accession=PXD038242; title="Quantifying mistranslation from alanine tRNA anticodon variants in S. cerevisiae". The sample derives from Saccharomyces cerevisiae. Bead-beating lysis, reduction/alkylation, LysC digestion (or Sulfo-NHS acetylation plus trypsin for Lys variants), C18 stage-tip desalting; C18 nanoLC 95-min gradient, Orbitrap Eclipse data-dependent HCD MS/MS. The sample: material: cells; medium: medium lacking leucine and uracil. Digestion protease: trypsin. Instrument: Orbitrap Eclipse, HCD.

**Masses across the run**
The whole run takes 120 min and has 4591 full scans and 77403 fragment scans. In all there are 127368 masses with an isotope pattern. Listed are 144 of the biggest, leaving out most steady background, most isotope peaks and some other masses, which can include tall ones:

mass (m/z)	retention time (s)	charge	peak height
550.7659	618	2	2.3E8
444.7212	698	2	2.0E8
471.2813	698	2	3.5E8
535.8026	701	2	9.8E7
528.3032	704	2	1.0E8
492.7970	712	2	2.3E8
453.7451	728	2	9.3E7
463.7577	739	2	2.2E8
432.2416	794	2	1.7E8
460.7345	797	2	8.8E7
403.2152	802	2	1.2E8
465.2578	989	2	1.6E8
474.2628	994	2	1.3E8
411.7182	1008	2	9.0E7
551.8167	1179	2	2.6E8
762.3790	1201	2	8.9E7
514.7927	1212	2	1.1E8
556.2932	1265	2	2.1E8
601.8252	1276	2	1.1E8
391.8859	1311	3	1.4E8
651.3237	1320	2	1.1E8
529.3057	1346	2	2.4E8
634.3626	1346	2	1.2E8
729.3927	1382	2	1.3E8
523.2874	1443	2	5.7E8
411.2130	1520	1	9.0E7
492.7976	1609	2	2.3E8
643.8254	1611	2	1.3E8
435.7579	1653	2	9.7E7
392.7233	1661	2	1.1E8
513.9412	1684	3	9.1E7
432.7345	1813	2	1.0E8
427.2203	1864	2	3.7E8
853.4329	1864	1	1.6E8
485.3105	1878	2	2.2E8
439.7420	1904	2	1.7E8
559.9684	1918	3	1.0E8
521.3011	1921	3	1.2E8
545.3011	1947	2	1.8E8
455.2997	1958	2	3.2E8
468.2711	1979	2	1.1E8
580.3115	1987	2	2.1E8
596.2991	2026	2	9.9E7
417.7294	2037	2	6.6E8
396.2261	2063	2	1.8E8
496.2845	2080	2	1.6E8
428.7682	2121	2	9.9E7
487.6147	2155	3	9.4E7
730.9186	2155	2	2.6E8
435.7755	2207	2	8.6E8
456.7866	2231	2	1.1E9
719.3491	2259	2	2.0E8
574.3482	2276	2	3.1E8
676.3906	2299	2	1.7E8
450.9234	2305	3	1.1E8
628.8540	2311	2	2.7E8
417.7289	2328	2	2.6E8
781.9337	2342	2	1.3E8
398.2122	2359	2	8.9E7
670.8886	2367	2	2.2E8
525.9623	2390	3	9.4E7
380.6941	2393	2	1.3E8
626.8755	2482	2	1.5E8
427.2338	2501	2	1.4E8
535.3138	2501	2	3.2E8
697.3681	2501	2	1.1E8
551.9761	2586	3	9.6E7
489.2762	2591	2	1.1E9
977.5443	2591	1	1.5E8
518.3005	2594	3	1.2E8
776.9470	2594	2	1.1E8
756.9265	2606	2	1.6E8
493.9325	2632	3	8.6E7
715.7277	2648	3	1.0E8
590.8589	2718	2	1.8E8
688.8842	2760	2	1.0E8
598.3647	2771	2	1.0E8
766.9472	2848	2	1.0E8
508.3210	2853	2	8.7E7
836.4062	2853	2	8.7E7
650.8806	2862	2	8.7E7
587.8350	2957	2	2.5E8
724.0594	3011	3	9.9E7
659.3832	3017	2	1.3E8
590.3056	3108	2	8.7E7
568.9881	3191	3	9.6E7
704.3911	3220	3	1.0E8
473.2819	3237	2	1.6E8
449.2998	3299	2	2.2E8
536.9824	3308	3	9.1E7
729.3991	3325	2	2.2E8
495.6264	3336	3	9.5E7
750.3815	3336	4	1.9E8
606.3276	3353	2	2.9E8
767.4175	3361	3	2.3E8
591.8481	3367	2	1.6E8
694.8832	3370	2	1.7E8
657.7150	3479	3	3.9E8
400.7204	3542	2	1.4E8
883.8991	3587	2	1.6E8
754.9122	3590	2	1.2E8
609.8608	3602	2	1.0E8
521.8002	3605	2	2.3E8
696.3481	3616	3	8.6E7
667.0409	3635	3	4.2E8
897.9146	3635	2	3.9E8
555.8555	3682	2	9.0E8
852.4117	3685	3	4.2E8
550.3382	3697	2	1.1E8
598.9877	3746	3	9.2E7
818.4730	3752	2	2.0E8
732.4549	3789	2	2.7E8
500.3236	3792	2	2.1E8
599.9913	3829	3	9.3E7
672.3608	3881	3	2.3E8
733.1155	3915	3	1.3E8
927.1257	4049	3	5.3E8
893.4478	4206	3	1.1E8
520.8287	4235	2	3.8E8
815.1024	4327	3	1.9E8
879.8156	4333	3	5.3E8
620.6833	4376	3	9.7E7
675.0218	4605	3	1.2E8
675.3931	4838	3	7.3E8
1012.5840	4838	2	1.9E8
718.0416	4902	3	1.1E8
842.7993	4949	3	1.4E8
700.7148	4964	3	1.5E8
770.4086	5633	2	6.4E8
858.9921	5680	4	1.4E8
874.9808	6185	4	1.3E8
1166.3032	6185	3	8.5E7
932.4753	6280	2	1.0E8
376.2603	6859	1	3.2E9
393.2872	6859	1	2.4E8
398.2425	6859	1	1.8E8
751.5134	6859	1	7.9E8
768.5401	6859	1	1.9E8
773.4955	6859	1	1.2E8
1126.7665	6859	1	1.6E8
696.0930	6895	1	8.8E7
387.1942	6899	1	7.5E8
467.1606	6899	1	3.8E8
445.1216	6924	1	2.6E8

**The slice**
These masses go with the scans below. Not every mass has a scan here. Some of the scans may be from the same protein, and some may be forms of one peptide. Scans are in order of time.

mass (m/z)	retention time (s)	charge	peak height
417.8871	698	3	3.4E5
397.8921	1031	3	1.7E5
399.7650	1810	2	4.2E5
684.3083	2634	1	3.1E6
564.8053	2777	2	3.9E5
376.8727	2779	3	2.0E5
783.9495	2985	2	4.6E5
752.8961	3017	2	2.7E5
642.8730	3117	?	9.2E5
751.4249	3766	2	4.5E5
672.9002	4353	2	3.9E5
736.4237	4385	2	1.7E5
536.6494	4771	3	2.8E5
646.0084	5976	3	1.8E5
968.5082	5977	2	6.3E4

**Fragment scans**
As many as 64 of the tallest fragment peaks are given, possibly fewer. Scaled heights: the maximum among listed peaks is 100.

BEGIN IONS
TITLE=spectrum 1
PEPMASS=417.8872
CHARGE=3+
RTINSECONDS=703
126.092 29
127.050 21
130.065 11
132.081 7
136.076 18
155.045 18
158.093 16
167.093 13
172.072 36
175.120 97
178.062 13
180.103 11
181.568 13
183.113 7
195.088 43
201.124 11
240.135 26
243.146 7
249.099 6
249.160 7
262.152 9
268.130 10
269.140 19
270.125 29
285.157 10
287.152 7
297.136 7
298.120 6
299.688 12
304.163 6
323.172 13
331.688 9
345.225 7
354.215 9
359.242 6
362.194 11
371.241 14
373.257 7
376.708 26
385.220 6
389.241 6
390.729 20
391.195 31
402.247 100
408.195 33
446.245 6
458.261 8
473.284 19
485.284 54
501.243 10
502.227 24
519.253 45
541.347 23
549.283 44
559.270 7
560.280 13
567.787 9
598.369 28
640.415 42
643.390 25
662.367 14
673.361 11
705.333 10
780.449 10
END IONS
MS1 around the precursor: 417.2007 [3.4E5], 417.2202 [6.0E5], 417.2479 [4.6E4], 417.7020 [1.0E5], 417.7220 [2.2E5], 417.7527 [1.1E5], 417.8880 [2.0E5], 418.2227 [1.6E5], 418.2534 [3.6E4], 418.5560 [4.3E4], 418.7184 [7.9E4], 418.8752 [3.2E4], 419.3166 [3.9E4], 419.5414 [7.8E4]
Candidate: VENEHK[Acetyl]NAIR
Confidence: 0.99
Protein: Serine/threonine-protein kinase TOR2 (TOR2, P32600)
Annotation:
- 175.120: y1
- 359.242: y3
- 473.284: y4
- 643.390: y5
- 780.449: y6
- 390.729: y6++
- 158.093: y1-NH3
- 446.245: y7-H2O++
- 567.787: y9-H2O++
- 201.124: a2
- 126.092: immonium K(ac)-NH3

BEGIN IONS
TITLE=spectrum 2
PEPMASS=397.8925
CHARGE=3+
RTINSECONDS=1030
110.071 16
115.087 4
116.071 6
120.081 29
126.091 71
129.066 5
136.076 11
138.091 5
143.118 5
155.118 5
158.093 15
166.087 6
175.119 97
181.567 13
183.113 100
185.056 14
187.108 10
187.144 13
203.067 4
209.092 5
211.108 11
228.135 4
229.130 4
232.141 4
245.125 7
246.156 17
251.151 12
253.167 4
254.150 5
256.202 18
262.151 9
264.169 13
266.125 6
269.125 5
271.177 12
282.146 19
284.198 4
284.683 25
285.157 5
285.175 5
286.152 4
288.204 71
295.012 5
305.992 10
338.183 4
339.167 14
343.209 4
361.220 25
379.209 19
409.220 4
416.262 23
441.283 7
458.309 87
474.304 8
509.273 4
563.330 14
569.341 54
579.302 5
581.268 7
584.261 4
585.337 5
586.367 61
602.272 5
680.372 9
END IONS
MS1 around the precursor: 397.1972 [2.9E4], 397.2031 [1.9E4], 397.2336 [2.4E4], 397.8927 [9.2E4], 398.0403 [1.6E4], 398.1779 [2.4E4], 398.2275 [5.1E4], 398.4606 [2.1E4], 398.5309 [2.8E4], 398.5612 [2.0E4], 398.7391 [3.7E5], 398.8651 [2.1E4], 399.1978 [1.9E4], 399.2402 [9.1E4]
Candidate: IHQPNQIVSR
Confidence: 0.99
Protein: Serine/threonine-protein kinase TOR2 (TOR2, P32600)
Annotation:
- 175.119: y1
- 262.151: y2
- 361.220: y3
- 474.304: y4
- 251.151: b2
- 379.209: b3
- 509.273: b9++
- 158.093: y1-NH3
- 245.125: y2-NH3
- 343.209: y3-H2O
- 585.337: y5-NH3
- 110.071: immonium H

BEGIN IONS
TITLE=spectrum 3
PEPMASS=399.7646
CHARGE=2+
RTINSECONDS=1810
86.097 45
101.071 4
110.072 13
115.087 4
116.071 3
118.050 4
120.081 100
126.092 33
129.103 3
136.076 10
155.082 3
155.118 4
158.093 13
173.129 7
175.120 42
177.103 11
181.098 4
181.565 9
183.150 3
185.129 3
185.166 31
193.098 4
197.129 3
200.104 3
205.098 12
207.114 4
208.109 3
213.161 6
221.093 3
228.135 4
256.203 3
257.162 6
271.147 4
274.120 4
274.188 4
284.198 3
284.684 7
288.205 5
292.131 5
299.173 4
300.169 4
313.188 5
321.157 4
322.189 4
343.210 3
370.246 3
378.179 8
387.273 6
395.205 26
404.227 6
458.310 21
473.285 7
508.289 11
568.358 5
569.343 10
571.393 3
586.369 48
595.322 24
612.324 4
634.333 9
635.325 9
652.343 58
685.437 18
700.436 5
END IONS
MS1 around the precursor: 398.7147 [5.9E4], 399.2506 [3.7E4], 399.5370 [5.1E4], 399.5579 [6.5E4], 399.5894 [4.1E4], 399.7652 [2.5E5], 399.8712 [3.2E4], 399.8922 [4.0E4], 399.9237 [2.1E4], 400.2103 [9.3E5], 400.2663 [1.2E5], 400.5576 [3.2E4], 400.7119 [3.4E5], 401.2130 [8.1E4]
Candidate: IVQALVR
Confidence: 0.99
Protein: Serine/threonine-protein kinase TOR2 (TOR2, P32600)
Annotation:
- 175.120: y1
- 274.188: y2
- 387.273: y3
- 458.310: y4
- 586.369: y5
- 685.437: y6
- 213.161: b2
- 158.093: y1-NH3
- 257.162: y2-NH3
- 370.246: y3-NH3
- 569.343: y5-NH3
- 185.166: a2
- 284.198: internal ALV
- 299.173: internal VQA
- 313.188: internal QAL
- 86.097: immonium L/I
- 101.071: immonium Q

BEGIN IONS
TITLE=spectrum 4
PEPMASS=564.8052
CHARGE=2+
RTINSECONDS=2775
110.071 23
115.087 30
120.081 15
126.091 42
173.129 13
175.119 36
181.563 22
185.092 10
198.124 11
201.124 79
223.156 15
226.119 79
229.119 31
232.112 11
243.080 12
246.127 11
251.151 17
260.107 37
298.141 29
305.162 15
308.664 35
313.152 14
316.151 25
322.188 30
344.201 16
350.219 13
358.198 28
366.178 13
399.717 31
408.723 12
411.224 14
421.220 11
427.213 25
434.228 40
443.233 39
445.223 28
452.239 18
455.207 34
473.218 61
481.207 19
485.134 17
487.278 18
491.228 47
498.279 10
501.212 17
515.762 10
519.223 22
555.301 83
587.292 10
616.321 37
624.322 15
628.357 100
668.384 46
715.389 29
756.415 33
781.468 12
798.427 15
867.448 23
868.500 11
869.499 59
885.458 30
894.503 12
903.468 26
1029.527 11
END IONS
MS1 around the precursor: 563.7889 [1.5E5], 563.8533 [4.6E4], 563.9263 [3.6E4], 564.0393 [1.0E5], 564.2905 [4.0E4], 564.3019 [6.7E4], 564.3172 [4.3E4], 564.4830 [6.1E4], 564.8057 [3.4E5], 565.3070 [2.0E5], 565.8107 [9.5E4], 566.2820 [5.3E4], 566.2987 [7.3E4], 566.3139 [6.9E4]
Candidate: VC[Carbamidomethyl]LQPK[Acetyl]WR
Confidence: 0.99
Protein: Serine/threonine-protein kinase TOR2 (TOR2, P32600)
Annotation:
- 175.119: y1
- 628.357: y4
- 756.415: y5
- 869.499: y6
- 1029.527: y7
- 260.107: b2
- 232.112: a2
- 126.091: immonium K(ac)-NH3

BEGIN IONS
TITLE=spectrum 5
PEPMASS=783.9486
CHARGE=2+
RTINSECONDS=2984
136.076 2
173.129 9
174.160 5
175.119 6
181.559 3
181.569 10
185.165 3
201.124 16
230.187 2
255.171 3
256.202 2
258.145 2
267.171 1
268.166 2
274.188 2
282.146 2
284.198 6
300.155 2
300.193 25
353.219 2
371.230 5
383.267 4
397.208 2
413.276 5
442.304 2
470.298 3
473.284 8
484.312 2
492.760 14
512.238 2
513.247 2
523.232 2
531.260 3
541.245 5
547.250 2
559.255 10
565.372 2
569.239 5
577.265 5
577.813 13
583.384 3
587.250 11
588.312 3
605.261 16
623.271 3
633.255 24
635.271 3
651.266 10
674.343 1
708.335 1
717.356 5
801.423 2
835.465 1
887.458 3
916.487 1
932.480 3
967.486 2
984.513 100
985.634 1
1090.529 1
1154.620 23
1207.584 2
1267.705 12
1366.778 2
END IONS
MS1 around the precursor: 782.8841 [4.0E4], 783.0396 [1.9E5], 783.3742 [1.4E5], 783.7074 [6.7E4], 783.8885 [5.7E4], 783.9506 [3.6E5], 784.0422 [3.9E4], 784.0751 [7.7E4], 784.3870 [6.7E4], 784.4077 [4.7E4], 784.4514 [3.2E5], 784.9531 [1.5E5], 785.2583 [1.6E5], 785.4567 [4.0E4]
Candidate: SLVIK[Acetyl]PK[Acetyl]EDAQVR
Confidence: 0.90
Protein: Serine/threonine-protein kinase TOR2 (TOR2, P32600)
Annotation:
- 175.119: y1
- 274.188: y2
- 473.284: y4
- 588.312: y5
- 717.356: y6
- 887.458: y7
- 984.513: y8
- 492.760: y8++
- 1154.620: y9
- 577.813: y9++
- 1267.705: y10
- 1366.778: y11
- 201.124: b2
- 300.193: b3
- 413.276: b4
- 583.384: b5
- 967.486: y8-NH3
- 565.372: b5-H2O
- 173.129: a2
- 256.202: internal IK[Acetyl]-CO
- 268.166: internal K[Acetyl]P
- 282.146: internal K[Acetyl]E-H2O
- 284.198: internal IK[Acetyl]
- 300.155: internal K[Acetyl]E
- 383.267: internal VIK[Acetyl]
- 397.208: internal PK[Acetyl]E
- 512.238: internal PK[Acetyl]ED

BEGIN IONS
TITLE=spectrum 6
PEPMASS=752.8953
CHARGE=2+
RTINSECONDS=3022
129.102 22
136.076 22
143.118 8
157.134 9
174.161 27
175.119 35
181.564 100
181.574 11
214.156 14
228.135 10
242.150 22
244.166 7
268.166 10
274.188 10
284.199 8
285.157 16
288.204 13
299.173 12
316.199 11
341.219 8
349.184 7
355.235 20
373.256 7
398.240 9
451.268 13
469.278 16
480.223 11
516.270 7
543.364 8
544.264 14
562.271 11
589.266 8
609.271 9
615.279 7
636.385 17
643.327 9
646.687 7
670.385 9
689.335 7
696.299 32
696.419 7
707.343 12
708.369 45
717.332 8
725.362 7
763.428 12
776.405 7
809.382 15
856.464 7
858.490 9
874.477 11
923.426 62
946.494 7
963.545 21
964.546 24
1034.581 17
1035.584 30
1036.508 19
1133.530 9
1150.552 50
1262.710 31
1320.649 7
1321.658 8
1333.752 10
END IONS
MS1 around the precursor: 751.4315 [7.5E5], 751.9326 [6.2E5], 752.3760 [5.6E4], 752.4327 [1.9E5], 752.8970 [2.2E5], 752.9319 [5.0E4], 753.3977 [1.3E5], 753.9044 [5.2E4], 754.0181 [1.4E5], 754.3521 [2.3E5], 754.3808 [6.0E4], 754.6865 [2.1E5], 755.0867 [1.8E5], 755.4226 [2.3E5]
Candidate: LAK[Acetyl]NINLSEMSSR
Confidence: 0.98
Protein: Serine/threonine-protein kinase TOR2 (TOR2, P32600)
Annotation:
- 175.119: y1
- 349.184: y3
- 480.223: y4
- 609.271: y5
- 696.299: y6
- 809.382: y7
- 923.426: y8
- 1036.508: y9
- 1150.552: y10
- 1320.649: y11
- 355.235: b3
- 469.278: b4
- 1133.530: y10-NH3
- 451.268: b4-H2O
- 157.134: a2
- 341.219: internal INL
- 398.240: internal K[Acetyl]NI
- 143.118: immonium K(ac)
- 1321.658: y11 isotope

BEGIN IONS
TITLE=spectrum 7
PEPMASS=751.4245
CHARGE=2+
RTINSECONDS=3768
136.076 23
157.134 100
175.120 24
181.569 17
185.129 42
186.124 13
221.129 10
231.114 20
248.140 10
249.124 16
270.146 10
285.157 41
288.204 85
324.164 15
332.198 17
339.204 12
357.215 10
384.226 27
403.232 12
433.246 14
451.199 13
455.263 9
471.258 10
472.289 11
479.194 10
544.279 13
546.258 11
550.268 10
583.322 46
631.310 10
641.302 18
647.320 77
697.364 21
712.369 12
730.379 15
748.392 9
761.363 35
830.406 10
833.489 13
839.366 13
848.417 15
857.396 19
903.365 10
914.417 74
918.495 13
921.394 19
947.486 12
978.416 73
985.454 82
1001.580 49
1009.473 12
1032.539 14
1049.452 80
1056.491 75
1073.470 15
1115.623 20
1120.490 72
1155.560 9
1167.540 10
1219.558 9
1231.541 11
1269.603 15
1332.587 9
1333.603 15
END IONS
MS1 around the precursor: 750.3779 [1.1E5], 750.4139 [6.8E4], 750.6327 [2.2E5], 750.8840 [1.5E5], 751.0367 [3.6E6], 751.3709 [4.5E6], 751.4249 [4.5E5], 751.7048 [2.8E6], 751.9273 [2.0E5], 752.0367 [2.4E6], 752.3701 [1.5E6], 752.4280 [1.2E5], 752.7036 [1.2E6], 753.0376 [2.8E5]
Candidate: LSSVNPAYVVPSLR
Confidence: 0.90
Protein: Serine/threonine-protein kinase TOR2 (TOR2, P32600)
Annotation:
- 175.120: y1
- 288.204: y2
- 472.289: y4
- 833.489: y7
- 1001.580: y9
- 1115.623: y10
- 455.263: y4-NH3
- 270.146: b3-H2O
- 136.076: immonium Y

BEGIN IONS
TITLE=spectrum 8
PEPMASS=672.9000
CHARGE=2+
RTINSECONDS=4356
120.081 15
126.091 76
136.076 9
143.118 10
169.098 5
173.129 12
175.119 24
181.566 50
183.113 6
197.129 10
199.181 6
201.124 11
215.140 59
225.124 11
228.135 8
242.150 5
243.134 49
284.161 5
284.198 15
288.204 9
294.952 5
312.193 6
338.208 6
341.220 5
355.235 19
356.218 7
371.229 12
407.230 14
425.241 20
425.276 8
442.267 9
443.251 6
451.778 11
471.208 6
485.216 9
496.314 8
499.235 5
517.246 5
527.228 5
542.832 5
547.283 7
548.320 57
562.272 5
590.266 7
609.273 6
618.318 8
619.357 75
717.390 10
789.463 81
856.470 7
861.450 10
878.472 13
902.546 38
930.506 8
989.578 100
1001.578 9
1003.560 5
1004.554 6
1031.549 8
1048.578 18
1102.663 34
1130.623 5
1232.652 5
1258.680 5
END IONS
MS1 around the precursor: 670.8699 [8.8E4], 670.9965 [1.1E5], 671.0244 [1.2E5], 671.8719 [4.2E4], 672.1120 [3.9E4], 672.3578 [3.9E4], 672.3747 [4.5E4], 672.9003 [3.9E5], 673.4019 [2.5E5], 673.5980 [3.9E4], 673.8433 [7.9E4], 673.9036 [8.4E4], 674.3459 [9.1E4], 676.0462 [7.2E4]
Candidate: ELLSLK[Acetyl]APYLR
Confidence: 0.99
Protein: Serine/threonine-protein kinase TOR2 (TOR2, P32600)
Annotation:
- 175.119: y1
- 288.204: y2
- 548.320: y4
- 619.357: y5
- 789.463: y6
- 902.546: y7
- 451.778: y7++
- 989.578: y8
- 1102.663: y9
- 243.134: b2
- 356.218: b3
- 443.251: b4
- 542.832: y9-H2O++
- 225.124: b2-H2O
- 338.208: b3-H2O
- 425.241: b4-H2O
- 215.140: a2
- 169.098: internal AP
- 173.129: internal LS-CO
- 183.113: internal LS-H2O
- 201.124: internal LS
- 242.150: internal K[Acetyl]A
- 284.198: internal LK[Acetyl]
- 355.235: internal LK[Acetyl]A
- 371.229: internal SLK[Acetyl]
- 442.267: internal SLK[Acetyl]A
- 126.091: immonium K(ac)-NH3
- 136.076: immonium Y
- 143.118: immonium K(ac)

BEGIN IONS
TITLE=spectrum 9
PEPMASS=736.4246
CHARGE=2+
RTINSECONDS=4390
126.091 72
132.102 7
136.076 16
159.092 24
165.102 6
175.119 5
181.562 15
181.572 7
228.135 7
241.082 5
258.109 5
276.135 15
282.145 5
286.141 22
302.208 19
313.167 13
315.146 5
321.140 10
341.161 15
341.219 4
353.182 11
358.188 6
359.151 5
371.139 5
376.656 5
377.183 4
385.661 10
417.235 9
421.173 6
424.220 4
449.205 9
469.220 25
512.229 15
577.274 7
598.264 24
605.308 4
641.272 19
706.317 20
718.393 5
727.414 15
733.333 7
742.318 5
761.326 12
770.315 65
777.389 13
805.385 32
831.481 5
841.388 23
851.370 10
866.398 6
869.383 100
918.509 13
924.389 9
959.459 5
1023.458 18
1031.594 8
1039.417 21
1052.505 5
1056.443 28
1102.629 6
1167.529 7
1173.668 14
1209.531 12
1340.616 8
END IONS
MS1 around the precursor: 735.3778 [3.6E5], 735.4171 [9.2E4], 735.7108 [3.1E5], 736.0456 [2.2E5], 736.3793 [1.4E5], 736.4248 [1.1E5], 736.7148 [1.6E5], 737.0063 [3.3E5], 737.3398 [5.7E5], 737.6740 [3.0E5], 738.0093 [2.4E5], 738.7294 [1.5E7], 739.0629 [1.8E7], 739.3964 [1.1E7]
Candidate: QK[Acetyl]AALSIIEK[Acetyl]MR
Confidence: 0.35
Protein: Serine/threonine-protein kinase TOR2 (TOR2, P32600), if the peptide is right
Annotation:
- 175.119: y1
- 605.308: y4
- 718.393: y5
- 831.481: y6
- 918.509: y7
- 1031.594: y8
- 1102.629: y9
- 1173.668: y10
- 282.145: b2-NH3
- 353.182: b3-NH3
- 424.220: b4-NH3
- 727.414: parent-H2O++
- 126.091: immonium K(ac)-NH3

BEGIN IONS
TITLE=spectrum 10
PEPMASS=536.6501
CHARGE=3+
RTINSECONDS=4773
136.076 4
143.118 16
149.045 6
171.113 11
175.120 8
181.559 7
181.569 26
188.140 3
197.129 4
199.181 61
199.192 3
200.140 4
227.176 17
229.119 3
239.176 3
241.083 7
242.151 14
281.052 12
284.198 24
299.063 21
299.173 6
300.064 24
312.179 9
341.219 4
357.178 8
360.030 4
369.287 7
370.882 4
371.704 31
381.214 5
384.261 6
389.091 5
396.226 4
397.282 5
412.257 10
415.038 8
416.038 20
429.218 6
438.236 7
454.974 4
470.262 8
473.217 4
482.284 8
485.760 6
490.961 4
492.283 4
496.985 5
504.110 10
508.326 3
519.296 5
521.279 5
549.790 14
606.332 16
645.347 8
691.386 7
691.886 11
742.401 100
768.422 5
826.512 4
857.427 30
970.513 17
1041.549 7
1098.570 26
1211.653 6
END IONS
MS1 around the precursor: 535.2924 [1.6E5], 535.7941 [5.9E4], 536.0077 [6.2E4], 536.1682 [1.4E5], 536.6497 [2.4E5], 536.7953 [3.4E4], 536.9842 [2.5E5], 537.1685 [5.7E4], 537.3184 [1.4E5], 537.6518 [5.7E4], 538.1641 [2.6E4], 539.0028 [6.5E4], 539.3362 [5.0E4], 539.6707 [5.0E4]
Candidate: LIGILGALDPYK[Acetyl]HR
Confidence: 0.99
Protein: Serine/threonine-protein kinase TOR2 (TOR2, P32600)
Annotation:
- 175.120: y1
- 312.179: y2
- 482.284: y3
- 645.347: y4
- 742.401: y5
- 371.704: y5++
- 857.427: y6
- 429.218: y6++
- 970.513: y7
- 485.760: y7++
- 1041.549: y8
- 521.279: y8++
- 1098.570: y9
- 549.790: y9++
- 1211.653: y10
- 606.332: y10++
- 691.386: y12++
- 227.176: b2
- 284.198: b3
- 397.282: b4
- 199.181: a2
- 369.287: a4
- 171.113: internal IG
- 229.119: internal LD
- 242.151: internal LGA
- 341.219: internal GILG
- 357.178: internal GALD
- 136.076: immonium Y
- 143.118: immonium K(ac)
- 691.886: y12++ isotope

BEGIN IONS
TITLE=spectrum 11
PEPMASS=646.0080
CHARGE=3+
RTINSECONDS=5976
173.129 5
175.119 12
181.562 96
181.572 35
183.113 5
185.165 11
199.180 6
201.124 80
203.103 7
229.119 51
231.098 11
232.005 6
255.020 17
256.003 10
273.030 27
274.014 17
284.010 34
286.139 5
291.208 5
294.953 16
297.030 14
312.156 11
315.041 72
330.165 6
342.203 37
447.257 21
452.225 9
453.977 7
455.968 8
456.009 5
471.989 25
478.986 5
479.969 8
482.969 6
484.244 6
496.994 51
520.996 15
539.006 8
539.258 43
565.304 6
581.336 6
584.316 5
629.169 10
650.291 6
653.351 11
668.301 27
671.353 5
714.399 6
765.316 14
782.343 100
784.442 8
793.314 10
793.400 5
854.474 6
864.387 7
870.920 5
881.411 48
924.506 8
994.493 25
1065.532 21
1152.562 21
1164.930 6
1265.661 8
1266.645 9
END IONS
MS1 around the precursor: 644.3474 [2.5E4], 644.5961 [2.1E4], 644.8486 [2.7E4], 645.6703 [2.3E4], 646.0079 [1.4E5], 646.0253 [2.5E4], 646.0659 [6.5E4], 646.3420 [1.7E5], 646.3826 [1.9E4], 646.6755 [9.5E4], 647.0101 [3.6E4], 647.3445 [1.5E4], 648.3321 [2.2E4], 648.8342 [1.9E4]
Candidate: DLLVTELSALVNESYNR
Confidence: 0.99
Protein: Serine/threonine-protein kinase TOR2 (TOR2, P32600)
Annotation:
- 175.119: y1
- 452.225: y3
- 539.258: y4
- 668.301: y5
- 782.343: y6
- 881.411: y7
- 994.493: y8
- 1065.532: y9
- 1152.562: y10
- 229.119: b2
- 342.203: b3
- 784.442: b7
- 650.291: y5-H2O
- 765.316: y6-NH3
- 864.387: y7-NH3
- 653.351: b6-H2O
- 924.506: b9-H2O
- 201.124: a2
- 203.103: internal TE-CO
- 231.098: internal TE
- 312.156: internal VTE-H2O
- 330.165: internal VTE

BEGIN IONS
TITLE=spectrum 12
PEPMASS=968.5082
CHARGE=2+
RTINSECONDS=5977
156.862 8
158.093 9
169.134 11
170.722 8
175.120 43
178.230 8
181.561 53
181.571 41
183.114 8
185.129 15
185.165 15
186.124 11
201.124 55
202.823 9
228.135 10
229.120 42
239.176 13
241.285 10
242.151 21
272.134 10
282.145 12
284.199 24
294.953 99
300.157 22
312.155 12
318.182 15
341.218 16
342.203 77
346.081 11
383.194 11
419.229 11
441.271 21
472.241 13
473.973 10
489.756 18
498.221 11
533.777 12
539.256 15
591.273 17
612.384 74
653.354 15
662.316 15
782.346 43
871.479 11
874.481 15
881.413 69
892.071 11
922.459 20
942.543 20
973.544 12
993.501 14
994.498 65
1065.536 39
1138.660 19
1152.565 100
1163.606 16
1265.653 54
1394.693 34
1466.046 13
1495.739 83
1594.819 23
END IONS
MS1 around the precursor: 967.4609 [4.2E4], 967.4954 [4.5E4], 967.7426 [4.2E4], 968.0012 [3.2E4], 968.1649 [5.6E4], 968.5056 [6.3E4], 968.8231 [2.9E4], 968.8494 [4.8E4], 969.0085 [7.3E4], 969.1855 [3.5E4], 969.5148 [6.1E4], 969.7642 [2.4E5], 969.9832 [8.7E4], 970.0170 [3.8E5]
The same neutral mass as scan 11, in a different charge state and at about the same time. Shared peaks include scan 11's b3, y1, y4, y6, y7, y8, y9 and y10.
Candidate: DLLVTELSALVNESYNR
Confidence: 0.99
Protein: Serine/threonine-protein kinase TOR2 (TOR2, P32600)
Annotation:
- 175.120: y1
- 539.256: y4
- 782.346: y6
- 881.413: y7
- 994.498: y8
- 1065.536: y9
- 1152.565: y10
- 1265.653: y11
- 1394.693: y12
- 1495.739: y13
- 1594.819: y14
- 229.120: b2
- 342.203: b3
- 441.271: b4
- 871.479: b8
- 158.093: y1-NH3
- 272.134: y2-NH3
- 653.354: b6-H2O
- 201.124: a2
- 185.129: internal AL
- 284.199: internal ALV

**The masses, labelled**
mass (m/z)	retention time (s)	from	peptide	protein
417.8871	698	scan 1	VENEHK[Acetyl]NAIR	TOR2
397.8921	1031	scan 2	IHQPNQIVSR	TOR2
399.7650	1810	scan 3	IVQALVR	TOR2
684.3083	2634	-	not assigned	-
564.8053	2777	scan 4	VC[Carbamidomethyl]LQPK[Acetyl]WR	TOR2
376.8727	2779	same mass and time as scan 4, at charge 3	VC[Carbamidomethyl]LQPK[Acetyl]WR	TOR2
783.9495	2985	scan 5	SLVIK[Acetyl]PK[Acetyl]EDAQVR	TOR2
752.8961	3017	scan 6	LAK[Acetyl]NINLSEMSSR	TOR2
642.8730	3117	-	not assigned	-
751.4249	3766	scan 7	LSSVNPAYVVPSLR	TOR2
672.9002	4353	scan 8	ELLSLK[Acetyl]APYLR	TOR2
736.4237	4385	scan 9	QK[Acetyl]AALSIIEK[Acetyl]MR (only a guess)	TOR2, if the peptide is right
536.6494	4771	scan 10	LIGILGALDPYK[Acetyl]HR	TOR2
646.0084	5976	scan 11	DLLVTELSALVNESYNR	TOR2
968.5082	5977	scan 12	DLLVTELSALVNESYNR	TOR2

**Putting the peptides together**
- Scans 1, 2, 3, 4, 5, 6, 7, 8, 10, 11 and 12: 10 peptides of Serine/threonine-protein kinase TOR2 (TOR2, P32600). These scans cover residues 335-345, 704-717, 869-882, 1110-1129, 1524-1540, 1599-1611, 1727-1734, 1886-1895 and 2409-2418 of its 2474 residues. Scan 9 may belong here too.